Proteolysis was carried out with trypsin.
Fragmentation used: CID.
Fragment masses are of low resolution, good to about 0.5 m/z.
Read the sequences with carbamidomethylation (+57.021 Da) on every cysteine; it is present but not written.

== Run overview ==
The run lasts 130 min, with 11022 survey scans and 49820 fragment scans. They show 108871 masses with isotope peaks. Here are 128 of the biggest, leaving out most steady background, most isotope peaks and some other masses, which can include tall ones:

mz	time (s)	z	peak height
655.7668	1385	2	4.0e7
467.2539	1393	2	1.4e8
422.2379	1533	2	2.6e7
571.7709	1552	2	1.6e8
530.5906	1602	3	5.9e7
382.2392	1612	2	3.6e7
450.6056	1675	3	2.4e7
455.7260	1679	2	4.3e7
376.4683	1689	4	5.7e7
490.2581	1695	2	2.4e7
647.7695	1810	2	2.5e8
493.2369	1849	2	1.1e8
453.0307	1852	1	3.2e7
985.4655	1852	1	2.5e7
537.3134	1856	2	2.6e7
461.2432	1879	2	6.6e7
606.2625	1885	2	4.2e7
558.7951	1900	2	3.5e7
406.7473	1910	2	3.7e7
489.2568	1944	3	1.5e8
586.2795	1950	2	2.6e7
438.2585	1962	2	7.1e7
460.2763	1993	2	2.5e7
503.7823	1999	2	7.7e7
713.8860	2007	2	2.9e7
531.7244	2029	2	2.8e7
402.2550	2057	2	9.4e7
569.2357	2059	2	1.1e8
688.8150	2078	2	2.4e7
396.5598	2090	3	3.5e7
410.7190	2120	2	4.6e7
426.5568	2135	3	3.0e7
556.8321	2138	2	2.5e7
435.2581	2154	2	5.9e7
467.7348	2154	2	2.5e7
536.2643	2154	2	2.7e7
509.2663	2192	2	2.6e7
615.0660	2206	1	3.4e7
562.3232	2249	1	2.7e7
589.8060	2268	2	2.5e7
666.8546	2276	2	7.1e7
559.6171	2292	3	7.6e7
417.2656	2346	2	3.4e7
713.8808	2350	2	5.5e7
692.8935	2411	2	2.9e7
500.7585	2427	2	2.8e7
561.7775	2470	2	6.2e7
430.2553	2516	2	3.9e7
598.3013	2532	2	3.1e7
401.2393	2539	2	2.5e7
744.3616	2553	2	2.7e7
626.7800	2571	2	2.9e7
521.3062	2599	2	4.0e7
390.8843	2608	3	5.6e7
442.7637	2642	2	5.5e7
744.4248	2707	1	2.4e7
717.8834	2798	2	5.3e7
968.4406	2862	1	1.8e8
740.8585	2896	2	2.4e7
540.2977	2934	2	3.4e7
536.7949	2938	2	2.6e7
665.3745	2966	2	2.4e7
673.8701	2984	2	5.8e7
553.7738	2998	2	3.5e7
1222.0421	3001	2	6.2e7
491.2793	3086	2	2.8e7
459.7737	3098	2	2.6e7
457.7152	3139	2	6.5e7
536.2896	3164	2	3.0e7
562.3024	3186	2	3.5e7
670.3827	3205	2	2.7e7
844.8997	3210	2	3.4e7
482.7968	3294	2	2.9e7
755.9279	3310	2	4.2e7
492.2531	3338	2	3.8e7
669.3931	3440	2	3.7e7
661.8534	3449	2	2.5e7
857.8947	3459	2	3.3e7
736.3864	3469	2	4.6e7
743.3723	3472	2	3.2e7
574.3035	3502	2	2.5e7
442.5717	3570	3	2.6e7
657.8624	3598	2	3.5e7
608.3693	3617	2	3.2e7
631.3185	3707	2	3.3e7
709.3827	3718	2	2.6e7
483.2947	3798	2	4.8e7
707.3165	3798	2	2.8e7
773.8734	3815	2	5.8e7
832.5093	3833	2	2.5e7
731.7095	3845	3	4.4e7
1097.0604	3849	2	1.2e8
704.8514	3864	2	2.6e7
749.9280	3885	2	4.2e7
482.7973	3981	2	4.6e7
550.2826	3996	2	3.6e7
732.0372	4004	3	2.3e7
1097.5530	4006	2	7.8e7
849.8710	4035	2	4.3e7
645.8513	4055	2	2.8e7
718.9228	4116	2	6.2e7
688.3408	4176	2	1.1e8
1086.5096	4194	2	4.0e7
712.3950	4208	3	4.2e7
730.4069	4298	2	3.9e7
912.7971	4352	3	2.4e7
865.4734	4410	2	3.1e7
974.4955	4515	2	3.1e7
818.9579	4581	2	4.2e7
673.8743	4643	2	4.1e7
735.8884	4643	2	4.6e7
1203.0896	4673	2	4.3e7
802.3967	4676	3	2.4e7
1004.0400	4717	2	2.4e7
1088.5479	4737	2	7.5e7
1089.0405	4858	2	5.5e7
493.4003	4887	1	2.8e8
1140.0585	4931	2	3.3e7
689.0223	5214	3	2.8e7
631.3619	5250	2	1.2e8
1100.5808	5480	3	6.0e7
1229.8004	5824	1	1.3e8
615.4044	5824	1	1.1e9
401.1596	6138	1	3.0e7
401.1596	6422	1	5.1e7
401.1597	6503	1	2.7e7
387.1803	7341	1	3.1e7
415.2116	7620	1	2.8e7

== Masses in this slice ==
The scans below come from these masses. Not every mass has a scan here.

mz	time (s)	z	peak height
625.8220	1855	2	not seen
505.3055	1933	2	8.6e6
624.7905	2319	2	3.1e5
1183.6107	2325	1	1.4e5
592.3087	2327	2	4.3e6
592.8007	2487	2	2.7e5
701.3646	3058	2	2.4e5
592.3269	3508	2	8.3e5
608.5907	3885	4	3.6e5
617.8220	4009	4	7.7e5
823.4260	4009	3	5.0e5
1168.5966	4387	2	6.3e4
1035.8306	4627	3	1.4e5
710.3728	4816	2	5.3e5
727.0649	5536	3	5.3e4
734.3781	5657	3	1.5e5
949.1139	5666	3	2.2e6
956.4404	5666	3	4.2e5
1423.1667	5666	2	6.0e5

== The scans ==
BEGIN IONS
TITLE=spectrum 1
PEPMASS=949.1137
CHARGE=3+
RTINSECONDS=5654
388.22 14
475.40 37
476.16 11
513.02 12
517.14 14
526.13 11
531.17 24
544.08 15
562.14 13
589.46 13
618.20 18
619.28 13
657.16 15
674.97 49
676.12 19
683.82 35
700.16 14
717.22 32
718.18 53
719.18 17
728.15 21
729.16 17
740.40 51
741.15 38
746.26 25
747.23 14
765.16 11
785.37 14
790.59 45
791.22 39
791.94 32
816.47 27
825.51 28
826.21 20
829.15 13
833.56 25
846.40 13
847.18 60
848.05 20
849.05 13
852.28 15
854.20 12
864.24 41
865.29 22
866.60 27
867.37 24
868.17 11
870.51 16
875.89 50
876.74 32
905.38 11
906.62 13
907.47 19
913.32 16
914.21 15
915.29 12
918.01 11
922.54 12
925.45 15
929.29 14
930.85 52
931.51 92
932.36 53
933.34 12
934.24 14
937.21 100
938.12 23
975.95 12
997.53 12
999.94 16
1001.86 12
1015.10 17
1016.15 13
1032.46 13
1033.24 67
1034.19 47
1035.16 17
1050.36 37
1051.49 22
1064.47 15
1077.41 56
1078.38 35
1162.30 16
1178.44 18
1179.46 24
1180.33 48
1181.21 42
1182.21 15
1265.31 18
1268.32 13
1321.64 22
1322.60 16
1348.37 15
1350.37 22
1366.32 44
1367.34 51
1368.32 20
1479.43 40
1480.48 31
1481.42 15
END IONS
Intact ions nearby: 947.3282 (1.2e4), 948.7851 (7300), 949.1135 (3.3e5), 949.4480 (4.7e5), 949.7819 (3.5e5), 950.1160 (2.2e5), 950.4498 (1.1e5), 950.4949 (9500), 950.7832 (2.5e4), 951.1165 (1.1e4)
Hits:
* MADDDGLEWFSVITSTQPSFTELAGK	0.99
Fragment ions: 388.22 = y4; 517.14 = y5; 618.20 = y6; 683.82 = y13^2+; 700.16 = b7-H2O; 718.18 = b7; 719.18 = b7 isotope; 740.40 = y14^2+ or b13^2+; 765.16 = y7; 790.59 = b14^2+; 829.15 = b8-H2O; 833.56 = y16^2+; 847.18 = b8; 848.05 = b8 isotope; 852.28 = y8; 875.89 = b16-H2O^2+; 997.53 = b18^2+; 999.94 = y18^2+; 1033.24 = b9; 1034.19 = b9 isotope; 1064.47 = y19^2+; 1077.41 = y10; 1078.38 = y10 isotope; 1162.30 = b10-H2O; 1178.44 = y11; 1180.33 = b10; 1181.21 = b10 isotope; 1321.64 = b24^2+; 1348.37 = b12-H2O; 1366.32 = b12; 1479.43 = b13; 1480.48 = b13 isotope

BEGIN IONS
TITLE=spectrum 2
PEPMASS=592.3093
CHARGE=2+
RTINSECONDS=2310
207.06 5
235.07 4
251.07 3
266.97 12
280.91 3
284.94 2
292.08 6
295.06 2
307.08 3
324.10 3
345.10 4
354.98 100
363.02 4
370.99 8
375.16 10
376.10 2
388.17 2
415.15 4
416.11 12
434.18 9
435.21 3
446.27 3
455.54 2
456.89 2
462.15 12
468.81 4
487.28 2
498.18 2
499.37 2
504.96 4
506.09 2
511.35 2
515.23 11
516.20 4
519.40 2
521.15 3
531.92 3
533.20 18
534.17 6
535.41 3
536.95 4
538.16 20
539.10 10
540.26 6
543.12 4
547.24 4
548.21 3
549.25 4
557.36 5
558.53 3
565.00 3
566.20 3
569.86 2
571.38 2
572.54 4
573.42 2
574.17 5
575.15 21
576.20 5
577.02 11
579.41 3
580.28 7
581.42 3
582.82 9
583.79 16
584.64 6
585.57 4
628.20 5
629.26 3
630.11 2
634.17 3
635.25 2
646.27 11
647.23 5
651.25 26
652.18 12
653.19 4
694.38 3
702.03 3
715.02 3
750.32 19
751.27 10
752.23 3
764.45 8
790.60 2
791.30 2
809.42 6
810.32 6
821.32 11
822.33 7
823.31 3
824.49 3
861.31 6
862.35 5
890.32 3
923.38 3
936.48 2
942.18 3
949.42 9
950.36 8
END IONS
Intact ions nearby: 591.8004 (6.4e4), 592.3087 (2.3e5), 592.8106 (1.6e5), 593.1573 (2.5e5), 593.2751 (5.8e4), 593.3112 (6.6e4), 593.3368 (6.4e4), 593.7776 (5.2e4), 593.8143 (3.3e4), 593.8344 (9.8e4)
Hits:
* SFGAAVIYNNK	0.99
Fragment ions: 207.06 = a2; 235.07 = b2; 292.08 = b3; 345.10 = b4-H2O; 363.02 = b4; 375.16 = y3; 376.10 = y3 isotope; 416.11 = b5-H2O; 434.18 = b5; 435.21 = b5 isotope; 515.23 = b6-H2O; 516.20 = b6-H2O isotope; 521.15 = y4-NH3; 533.20 = b6; 534.17 = b6 isotope; 538.16 = y4; 646.27 = b7; 647.23 = b7 isotope; 651.25 = y5; 652.18 = y5 isotope; 750.32 = y6; 751.27 = y6 isotope; 791.30 = b8-H2O; 809.42 = b8; 821.32 = y7; 822.33 = y7 isotope; 923.38 = b9; 949.42 = y9

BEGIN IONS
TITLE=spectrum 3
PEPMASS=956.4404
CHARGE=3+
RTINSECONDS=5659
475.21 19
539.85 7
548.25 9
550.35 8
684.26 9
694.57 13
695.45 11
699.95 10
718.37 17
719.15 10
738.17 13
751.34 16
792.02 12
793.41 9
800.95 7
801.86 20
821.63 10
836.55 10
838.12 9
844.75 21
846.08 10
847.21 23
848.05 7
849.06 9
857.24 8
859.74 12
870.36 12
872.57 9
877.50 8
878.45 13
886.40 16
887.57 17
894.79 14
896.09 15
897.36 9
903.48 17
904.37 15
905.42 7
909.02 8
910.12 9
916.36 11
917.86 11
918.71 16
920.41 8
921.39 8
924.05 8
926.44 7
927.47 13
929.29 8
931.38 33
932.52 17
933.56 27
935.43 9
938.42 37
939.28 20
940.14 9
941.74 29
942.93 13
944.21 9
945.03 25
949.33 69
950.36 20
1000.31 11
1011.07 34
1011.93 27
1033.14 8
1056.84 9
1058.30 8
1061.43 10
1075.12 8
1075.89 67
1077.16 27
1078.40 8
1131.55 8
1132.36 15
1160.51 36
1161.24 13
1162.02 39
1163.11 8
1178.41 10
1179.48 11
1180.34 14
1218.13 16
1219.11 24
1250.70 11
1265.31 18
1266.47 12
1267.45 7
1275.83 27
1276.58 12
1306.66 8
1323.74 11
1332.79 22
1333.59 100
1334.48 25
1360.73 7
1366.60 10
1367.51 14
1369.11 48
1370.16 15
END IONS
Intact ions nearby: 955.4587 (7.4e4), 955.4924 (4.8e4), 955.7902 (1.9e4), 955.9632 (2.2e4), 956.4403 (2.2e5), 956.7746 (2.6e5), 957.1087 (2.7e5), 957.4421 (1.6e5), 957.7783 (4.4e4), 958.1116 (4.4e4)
Hits: unassigned

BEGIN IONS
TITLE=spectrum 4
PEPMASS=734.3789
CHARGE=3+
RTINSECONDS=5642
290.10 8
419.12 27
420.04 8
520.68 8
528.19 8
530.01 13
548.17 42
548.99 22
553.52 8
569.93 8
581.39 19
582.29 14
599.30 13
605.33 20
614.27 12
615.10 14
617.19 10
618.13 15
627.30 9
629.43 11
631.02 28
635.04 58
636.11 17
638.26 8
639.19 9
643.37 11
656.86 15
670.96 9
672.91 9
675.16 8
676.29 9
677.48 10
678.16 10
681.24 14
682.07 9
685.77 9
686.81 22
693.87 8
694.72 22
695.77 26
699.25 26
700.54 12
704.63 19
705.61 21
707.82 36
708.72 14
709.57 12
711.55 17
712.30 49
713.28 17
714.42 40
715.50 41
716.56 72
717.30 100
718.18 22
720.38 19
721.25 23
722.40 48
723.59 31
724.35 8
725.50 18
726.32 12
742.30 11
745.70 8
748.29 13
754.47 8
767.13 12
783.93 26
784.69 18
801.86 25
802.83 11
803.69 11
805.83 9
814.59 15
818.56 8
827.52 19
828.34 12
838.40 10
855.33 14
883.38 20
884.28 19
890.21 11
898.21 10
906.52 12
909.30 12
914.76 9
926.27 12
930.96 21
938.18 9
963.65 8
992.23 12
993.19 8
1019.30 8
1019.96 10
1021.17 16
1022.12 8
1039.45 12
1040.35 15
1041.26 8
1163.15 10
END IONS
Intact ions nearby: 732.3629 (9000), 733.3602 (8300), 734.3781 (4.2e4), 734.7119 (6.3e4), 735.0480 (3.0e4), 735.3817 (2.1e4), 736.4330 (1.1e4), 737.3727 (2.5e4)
Hits:
* ELQDIITILGLDELSEEDR	0.99
Fragment ions: 290.10 = y2; 419.12 = y3; 420.04 = y3 isotope; 520.68 = b9^2+; 548.17 = y4; 553.52 = y9^2+; 599.30 = b5; 605.33 = b11^2+; 635.04 = y5; 636.11 = y5 isotope; 638.26 = y11^2+; 694.72 = y12^2+; 712.30 = b6; 713.28 = b6 isotope; 748.29 = y6; 783.93 = b14^2+; 801.86 = y14^2+; 818.56 = b15-H2O^2+; 827.52 = b15^2+; 992.23 = y8; 993.19 = y8 isotope; 1039.45 = b9

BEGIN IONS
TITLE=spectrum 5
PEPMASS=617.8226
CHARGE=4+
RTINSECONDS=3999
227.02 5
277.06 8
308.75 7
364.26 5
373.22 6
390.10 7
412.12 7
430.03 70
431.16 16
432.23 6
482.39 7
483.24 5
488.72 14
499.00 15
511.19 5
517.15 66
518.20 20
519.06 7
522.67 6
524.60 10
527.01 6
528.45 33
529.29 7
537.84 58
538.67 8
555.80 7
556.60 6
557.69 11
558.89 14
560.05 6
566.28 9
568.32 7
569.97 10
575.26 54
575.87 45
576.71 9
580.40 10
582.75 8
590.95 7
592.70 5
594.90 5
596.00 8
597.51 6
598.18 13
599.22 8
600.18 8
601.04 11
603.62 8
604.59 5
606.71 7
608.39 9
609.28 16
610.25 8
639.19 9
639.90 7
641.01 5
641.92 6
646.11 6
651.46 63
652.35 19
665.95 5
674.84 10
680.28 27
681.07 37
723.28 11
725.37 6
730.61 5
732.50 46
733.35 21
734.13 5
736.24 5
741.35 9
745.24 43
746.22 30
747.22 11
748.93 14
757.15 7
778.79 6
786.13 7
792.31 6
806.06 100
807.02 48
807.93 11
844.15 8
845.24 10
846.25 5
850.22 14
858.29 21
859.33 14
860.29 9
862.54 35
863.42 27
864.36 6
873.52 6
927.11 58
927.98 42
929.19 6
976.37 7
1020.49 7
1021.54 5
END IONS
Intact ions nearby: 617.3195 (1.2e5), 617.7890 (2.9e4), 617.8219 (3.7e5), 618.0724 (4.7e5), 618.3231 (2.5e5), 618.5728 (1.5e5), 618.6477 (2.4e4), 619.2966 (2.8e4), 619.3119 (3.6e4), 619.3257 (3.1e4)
Hits:
* MHLIDISNKPQWFLEVSPEGK	0.99
Fragment ions: 412.12 = y4-H2O; 430.03 = y4; 431.16 = y4 isotope; 488.72 = b12^3+; 517.15 = y5; 518.20 = y5 isotope; 537.84 = b13^3+; 566.28 = b10-H2O^2+; 575.26 = b10^2+; 582.75 = y15^3+; 598.18 = y6-H2O; 639.19 = b11^2+; 651.46 = b16^3+ or y11-H2O^2+; 723.28 = b6; 732.50 = b12^2+; 745.24 = y7; 792.31 = b7-H2O; 806.06 = b13^2+; 858.29 = y8; 859.33 = y8 isotope; 862.54 = b14^2+; 873.52 = y15^2+; 927.11 = b15^2+

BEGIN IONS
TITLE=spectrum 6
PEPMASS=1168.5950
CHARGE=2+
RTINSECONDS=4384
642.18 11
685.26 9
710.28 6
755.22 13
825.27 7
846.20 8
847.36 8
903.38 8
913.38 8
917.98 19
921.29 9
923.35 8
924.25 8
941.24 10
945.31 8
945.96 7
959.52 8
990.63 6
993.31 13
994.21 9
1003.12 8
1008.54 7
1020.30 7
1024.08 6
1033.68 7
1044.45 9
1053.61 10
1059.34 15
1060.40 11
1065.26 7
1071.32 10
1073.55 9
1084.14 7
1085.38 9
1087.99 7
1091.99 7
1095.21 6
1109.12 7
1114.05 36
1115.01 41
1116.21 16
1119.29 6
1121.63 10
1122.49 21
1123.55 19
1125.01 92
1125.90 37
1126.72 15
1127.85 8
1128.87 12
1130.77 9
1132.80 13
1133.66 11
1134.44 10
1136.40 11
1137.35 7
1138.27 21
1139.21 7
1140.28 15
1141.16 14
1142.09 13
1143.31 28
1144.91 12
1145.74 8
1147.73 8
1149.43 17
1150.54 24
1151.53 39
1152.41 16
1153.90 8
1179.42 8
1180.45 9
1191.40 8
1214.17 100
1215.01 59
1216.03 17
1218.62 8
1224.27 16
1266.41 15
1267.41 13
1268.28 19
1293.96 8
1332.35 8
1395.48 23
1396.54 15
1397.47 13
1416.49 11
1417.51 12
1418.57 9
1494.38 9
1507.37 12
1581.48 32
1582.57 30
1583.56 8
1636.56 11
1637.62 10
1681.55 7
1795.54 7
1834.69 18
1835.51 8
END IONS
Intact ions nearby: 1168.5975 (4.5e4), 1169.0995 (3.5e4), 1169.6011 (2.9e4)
Hits:
* VITDINVSVESGEFDTEGLLAK	0.90
Fragment ions: 755.22 = b7; 825.27 = b8-NH3; 846.20 = y8; 913.38 = a9; 923.35 = b9-H2O; 941.24 = b9; 993.31 = y9; 994.21 = y9 isotope; 1122.49 = y10; 1179.42 = y11; 1266.41 = y12; 1267.41 = y12 isotope; 1395.48 = y13; 1396.54 = y13 isotope; 1494.38 = y14; 1581.48 = y15; 1582.57 = y15 isotope

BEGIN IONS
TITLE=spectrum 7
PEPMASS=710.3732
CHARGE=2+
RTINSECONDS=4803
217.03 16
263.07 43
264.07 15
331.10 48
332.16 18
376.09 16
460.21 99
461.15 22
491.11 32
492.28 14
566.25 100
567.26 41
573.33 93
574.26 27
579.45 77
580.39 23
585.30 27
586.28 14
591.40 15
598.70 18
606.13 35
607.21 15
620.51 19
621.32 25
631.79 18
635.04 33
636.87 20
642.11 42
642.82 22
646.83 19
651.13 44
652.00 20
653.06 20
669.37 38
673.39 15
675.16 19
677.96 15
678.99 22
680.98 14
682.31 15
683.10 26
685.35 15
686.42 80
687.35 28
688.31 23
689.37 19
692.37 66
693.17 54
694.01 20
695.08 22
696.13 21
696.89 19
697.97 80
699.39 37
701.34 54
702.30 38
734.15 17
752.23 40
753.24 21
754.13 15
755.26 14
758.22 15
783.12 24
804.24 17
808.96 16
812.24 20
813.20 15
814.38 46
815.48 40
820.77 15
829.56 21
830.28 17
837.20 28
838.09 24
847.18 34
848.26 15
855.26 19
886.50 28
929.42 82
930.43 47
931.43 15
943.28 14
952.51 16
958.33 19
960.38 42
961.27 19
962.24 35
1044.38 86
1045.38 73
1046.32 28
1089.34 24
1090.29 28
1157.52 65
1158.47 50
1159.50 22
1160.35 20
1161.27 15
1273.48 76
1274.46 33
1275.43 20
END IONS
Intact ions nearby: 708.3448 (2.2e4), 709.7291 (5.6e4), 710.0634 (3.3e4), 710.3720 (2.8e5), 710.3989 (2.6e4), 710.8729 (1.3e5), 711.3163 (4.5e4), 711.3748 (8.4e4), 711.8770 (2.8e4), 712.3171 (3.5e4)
Hits:
* MAQMEKQIEALK	0.80
Fragment ions: 331.10 = b3 or y3; 460.21 = y4; 461.15 = y4 isotope; 573.33 = y5; 574.26 = y5 isotope; 829.56 = y7; 830.28 = b7-NH3; 847.18 = b7; 848.26 = b7 isotope; 960.38 = b8; 961.27 = b8 isotope; 1089.34 = b9; 1273.48 = b11; 1274.46 = b11 isotope

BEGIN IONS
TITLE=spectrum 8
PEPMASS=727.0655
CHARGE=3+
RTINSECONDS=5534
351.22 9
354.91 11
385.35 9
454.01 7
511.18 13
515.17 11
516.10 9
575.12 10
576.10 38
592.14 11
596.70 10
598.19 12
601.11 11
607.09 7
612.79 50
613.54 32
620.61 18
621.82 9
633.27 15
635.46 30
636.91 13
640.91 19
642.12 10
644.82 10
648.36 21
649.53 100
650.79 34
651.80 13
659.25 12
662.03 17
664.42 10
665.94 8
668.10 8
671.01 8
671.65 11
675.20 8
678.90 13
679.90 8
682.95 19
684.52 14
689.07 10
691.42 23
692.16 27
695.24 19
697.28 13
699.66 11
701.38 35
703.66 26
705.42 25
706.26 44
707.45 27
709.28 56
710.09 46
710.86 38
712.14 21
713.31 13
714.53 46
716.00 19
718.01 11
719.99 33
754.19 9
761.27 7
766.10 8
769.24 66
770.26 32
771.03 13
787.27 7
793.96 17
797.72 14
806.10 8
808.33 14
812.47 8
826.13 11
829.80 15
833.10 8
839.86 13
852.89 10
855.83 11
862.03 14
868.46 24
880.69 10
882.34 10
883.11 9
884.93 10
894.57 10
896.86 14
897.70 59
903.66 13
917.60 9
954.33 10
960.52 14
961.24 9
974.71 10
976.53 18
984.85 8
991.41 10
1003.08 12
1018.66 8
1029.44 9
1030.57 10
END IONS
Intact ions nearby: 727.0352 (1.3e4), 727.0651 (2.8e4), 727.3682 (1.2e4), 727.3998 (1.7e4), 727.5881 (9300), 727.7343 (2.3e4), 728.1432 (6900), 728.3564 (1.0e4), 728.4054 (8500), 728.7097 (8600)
Hits:
* DLYHLLEHEFLPLDLALK	0.95
Fragment ions: 576.10 = b9^2+; 648.36 = y11^2+; 649.53 = b10^2+; 706.26 = b11^2+; 769.24 = y7 or y13^2+; 826.13 = y14^2+; 868.46 = b14^2+; 894.57 = y15^2+; 960.52 = b16^2+

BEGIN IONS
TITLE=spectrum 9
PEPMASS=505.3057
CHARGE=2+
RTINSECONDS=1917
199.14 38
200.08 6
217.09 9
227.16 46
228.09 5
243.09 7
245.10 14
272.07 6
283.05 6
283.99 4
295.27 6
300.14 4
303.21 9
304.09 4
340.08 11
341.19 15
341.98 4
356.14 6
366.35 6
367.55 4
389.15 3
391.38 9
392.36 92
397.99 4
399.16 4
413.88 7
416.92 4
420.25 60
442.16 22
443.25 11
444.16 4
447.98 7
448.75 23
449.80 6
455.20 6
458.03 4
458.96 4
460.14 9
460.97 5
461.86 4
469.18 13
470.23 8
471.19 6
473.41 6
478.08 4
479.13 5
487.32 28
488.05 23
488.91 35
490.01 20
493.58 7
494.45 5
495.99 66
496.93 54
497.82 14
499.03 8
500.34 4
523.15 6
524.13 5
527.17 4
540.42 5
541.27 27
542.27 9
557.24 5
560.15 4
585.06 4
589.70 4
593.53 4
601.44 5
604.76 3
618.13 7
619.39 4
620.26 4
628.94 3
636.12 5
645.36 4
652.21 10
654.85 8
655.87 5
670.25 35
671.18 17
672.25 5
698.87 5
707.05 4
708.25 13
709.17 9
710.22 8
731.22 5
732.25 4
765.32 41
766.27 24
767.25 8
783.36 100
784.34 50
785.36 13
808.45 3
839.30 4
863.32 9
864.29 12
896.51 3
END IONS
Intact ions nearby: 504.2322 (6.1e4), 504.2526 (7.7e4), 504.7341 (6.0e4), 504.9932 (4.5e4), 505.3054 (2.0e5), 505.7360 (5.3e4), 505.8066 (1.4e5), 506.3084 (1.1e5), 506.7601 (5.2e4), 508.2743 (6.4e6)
Hits:
* LLLEVTGHK	0.99
Fragment ions: 199.14 = a2; 227.16 = b2; 340.08 = b3; 341.19 = y3; 392.36 = y7^2+; 442.16 = y4; 448.75 = y8^2+; 469.18 = b4; 495.99 = parent-H2O^2+; 541.27 = y5; 542.27 = y5 isotope; 670.25 = y6; 671.18 = y6 isotope; 783.36 = y7; 784.34 = y7 isotope; 863.32 = b8; 896.51 = y8

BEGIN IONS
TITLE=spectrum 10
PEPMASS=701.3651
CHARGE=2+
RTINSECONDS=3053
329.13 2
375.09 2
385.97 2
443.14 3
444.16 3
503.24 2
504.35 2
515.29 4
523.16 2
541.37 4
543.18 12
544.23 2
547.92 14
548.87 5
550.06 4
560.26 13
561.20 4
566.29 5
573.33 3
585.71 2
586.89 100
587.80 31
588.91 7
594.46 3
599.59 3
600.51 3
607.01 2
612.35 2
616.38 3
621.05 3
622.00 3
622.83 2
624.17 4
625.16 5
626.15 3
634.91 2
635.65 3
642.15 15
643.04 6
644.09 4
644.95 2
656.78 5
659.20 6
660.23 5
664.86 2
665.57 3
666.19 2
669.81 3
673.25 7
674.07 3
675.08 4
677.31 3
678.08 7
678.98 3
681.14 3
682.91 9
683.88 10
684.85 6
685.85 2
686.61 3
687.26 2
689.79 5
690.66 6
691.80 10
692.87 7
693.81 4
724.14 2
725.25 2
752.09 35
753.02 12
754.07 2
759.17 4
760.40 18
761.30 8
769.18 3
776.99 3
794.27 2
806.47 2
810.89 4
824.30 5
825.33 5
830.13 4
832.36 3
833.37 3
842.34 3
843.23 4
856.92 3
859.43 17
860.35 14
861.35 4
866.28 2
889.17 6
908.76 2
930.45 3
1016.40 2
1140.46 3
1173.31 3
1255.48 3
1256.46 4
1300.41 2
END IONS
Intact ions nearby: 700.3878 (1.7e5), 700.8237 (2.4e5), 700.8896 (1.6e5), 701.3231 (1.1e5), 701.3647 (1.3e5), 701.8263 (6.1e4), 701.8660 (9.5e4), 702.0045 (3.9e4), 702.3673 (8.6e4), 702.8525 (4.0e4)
Hits:
* DVNDVVSLGQEVK	0.99
Fragment ions: 329.13 = b3; 375.09 = y3; 444.16 = b4; 503.24 = y4; 515.29 = a5; 543.18 = b5; 544.23 = b5 isotope; 560.26 = y5; 561.20 = y5 isotope; 624.17 = b6-H2O; 642.15 = b6; 643.04 = b6 isotope; 673.25 = y6; 674.07 = y6 isotope; 760.40 = y7; 761.30 = y7 isotope; 824.30 = b8-H2O; 825.33 = b8-NH3; 842.34 = b8; 859.43 = y8; 1255.48 = b12

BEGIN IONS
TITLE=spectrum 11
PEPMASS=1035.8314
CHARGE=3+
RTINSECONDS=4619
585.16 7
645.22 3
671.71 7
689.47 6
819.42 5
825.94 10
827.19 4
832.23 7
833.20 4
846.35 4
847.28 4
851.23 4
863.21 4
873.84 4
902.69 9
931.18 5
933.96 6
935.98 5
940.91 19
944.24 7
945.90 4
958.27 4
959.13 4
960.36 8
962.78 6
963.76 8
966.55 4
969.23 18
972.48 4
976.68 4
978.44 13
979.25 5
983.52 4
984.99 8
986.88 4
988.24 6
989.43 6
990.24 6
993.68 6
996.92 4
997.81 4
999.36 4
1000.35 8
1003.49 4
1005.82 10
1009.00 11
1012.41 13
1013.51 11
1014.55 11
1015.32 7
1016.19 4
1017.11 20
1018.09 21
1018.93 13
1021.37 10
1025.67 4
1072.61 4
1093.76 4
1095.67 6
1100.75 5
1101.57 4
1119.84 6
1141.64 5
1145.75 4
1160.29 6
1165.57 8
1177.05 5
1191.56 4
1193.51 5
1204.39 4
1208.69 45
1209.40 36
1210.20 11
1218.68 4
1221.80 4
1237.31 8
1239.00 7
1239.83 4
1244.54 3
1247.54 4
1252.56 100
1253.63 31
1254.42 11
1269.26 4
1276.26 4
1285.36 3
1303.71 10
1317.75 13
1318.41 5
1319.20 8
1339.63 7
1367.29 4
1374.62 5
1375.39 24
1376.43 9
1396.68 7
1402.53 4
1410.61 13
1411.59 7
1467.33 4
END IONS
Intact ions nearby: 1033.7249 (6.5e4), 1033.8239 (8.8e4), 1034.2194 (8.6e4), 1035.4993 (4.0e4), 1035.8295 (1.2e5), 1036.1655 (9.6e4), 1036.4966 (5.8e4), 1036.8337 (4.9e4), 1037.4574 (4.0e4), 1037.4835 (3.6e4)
Hits:
* ATIANMSPEYGATM(ox)GFFPVDHVTLDYLK selected as M+1	0.90
Fragment ions: 689.47 = b7; 825.94 = y14^2+; 940.91 = y16-H2O^2+ or y25^3+; 978.44 = y26^3+; 1208.69 = y21^2+; 1252.56 = y22^2+; 1317.75 = y23^2+; 1410.61 = y25^2+

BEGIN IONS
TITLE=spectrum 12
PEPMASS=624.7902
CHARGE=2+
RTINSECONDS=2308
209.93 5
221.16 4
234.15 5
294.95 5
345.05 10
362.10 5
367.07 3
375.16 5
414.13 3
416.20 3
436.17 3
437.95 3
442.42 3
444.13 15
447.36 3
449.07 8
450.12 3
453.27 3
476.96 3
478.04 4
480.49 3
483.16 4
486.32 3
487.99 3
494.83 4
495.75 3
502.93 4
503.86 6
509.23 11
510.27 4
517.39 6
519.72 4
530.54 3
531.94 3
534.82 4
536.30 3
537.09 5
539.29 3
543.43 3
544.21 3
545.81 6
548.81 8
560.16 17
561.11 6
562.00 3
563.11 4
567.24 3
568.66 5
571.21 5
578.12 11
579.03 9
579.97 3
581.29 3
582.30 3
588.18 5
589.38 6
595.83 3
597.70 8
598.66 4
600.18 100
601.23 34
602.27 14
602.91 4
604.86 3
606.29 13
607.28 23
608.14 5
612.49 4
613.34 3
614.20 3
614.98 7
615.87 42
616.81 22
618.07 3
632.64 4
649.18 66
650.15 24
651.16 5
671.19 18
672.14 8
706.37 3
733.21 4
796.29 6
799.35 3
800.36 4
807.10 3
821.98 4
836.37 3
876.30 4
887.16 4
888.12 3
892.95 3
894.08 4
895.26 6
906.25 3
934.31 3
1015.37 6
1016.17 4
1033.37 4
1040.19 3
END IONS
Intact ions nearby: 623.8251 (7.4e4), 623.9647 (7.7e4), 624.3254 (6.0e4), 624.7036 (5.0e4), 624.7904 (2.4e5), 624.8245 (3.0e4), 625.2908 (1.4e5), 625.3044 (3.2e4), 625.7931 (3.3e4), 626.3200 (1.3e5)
Hits:
* (ac)-ATFSEAPPGDSK	0.99
Fragment ions: 345.05 = b3-NH3; 362.10 = b3; 444.13 = y9^2+; 449.07 = b4; 450.12 = b4 isotope; 560.16 = b5-H2O; 561.11 = b5-H2O isotope; 578.12 = b5; 600.18 = y6; 601.23 = y6 isotope; 615.87 = parent-H2O^2+; 649.18 = b6; 650.15 = b6 isotope; 671.19 = y7; 672.14 = y7 isotope; 800.36 = y8; 1015.37 = b10

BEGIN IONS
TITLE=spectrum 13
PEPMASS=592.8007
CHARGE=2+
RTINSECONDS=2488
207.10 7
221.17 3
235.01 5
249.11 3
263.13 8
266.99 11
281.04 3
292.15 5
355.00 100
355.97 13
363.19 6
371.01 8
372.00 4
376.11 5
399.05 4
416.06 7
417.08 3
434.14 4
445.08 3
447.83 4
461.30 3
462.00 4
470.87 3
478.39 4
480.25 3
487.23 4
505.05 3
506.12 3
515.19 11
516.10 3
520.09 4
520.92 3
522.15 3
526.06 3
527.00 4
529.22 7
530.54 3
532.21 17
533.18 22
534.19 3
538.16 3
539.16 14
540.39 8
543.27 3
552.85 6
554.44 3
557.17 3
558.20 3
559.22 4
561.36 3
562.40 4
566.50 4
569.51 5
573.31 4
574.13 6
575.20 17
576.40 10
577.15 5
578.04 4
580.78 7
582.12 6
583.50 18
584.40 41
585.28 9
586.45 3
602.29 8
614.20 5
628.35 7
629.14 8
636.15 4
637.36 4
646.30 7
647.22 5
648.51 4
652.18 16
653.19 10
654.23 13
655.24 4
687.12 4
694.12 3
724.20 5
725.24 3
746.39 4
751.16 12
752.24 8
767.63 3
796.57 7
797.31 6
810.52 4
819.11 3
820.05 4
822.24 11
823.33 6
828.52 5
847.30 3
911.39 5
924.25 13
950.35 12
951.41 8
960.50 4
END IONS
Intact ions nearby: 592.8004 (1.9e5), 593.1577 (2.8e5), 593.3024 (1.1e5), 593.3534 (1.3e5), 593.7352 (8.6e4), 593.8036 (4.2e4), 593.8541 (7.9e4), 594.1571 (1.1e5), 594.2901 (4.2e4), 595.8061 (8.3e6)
Against scan 2, the neutral mass is about 0.98 Da heavier. Recurring here: that scan's b2, b5, b6 and b7.
Hits:
* SFGAAVIYN(deam)NK	0.50
* SFGAAVIYNN(deam)K	0.45
Same sequence; the site is what is uncertain.
Fragment ions for the leading candidate: 235.01 = b2; 416.06 = b5-H2O; 434.14 = b5; 515.19 = b6-H2O; 516.10 = b6-H2O isotope; 533.18 = b6; 534.19 = b6 isotope; 539.16 = y4; 583.50 = parent-H2O^2+; 646.30 = b7; 652.18 = y5; 751.16 = y6; 822.24 = y7; 823.33 = y7 isotope; 924.25 = b9; 950.35 = y9; 951.41 = y9 isotope

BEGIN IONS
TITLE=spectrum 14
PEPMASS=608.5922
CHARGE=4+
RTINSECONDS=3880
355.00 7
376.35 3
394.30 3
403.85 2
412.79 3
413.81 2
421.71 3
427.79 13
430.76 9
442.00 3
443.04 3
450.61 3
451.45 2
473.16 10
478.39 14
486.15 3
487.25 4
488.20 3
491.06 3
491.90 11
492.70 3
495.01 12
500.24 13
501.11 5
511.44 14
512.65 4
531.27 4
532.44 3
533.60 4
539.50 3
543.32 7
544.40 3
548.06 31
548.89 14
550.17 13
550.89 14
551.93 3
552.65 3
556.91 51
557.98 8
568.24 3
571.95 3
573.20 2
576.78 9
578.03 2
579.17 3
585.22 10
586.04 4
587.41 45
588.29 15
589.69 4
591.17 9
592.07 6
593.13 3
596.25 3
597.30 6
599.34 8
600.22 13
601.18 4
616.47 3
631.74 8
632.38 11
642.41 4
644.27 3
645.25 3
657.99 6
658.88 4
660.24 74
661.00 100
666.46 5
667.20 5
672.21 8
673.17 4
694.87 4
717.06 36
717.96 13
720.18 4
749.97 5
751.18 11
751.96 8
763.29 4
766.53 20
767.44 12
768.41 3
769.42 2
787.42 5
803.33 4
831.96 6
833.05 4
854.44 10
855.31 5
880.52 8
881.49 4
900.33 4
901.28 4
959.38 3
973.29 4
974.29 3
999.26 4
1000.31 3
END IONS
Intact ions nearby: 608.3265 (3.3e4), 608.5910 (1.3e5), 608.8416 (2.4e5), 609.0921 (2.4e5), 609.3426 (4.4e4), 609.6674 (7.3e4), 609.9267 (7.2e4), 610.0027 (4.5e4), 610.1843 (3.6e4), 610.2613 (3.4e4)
Hits:
* KNDLNSPMVLGYPSKPIGLFIK	0.90
Fragment ions: 478.39 = y13^3+; 500.24 = b9^2+; 511.44 = y14^3+; 556.91 = b10^2+; 585.22 = b5 or b11^2+; 587.41 = y16^3+; 631.74 = y11^2+; 660.24 = y12^2+; 672.21 = b6; 673.17 = b6 isotope; 717.06 = y13^2+; 766.53 = y14^2+; 787.42 = y7; 900.33 = b8

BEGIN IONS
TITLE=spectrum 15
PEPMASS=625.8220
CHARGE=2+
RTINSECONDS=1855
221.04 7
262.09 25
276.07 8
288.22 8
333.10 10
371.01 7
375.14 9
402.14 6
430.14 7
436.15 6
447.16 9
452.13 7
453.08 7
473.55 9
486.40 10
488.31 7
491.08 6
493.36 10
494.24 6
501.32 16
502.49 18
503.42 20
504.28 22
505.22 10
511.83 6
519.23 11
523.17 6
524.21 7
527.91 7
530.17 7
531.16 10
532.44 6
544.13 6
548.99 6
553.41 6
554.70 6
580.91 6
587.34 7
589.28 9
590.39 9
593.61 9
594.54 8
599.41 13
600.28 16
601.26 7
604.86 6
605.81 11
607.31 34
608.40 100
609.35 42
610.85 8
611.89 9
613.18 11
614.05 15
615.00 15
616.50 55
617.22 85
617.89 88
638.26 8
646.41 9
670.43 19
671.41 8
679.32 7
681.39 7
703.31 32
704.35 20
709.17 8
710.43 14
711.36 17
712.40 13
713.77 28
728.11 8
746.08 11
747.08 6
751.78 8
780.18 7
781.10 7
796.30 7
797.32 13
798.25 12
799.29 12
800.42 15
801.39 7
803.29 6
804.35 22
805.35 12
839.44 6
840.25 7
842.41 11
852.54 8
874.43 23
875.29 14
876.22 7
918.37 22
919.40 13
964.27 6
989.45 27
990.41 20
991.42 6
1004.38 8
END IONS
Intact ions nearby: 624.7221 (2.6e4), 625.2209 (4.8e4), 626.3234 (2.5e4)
Hits:
* FNANTGGTLVEK	0.99
Fragment ions: 262.09 = b2; 276.07 = y2; 333.10 = b3; 375.14 = y3; 430.14 = b4-NH3; 447.16 = b4; 488.31 = y4; 530.17 = b5-H2O; 531.16 = b5-NH3; 589.28 = y5; 617.22 = parent-H2O^2+; 646.41 = y6; 703.31 = y7; 804.35 = y8; 805.35 = y8 isotope; 918.37 = y9; 919.40 = y9 isotope; 989.45 = y10; 990.41 = y10 isotope

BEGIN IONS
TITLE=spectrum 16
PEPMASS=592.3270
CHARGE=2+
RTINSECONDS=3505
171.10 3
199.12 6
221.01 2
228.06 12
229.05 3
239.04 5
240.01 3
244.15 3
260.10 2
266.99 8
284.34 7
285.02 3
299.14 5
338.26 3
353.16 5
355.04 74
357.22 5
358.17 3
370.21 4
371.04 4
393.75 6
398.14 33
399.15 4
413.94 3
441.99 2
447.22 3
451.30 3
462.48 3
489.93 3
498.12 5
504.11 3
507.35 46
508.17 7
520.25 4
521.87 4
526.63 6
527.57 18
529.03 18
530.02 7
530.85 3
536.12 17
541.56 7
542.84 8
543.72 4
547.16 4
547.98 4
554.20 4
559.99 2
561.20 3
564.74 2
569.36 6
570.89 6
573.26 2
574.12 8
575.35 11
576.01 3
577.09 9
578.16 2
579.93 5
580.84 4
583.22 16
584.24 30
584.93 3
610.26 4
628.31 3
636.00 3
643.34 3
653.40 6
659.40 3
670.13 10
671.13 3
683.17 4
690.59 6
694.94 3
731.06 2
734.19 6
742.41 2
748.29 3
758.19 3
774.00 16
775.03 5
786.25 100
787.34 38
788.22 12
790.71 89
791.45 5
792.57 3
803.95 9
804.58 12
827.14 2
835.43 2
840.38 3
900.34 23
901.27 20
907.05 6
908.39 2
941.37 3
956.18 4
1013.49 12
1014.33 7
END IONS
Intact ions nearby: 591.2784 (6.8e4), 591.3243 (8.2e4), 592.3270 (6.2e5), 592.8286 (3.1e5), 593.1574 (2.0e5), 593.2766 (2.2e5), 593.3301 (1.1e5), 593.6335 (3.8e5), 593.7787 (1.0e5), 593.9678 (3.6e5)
Hits:
* VALNPDQWLK	0.60
Fragment ions: 171.10 = b2; 260.10 = y2; 370.21 = a4; 398.14 = b4; 399.15 = b4 isotope; 507.35 = y8^2+; 542.84 = y9^2+; 574.12 = y4; 583.22 = parent-H2O^2+; 584.24 = parent-NH3^2+; 610.26 = b6; 786.25 = y6; 787.34 = y6 isotope; 900.34 = y7; 1013.49 = y8; 1014.33 = y8 isotope

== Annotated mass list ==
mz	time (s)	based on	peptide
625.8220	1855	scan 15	FNANTGGTLVEK
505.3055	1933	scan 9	LLLEVTGHK
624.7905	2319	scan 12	(ac)-ATFSEAPPGDSK
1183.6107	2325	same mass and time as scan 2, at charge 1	SFGAAVIYNNK
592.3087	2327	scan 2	SFGAAVIYNNK
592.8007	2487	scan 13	SFGAAVIYN(deam)NK (site uncertain)
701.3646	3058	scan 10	DVNDVVSLGQEVK
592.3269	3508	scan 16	VALNPDQWLK (uncertain)
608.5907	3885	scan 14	KNDLNSPMVLGYPSKPIGLFIK
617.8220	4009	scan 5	MHLIDISNKPQWFLEVSPEGK
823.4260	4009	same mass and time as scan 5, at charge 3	MHLIDISNKPQWFLEVSPEGK
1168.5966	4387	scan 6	VITDINVSVESGEFDTEGLLAK
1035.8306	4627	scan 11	ATIANMSPEYGATM(ox)GFFPVDHVTLDYLK selected as M+1
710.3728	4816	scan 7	MAQMEKQIEALK (uncertain)
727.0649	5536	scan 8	DLYHLLEHEFLPLDLALK
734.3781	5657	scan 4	ELQDIITILGLDELSEEDR
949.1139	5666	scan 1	MADDDGLEWFSVITSTQPSFTELAGK
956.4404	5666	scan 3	not assigned
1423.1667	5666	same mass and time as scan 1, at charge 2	MADDDGLEWFSVITSTQPSFTELAGK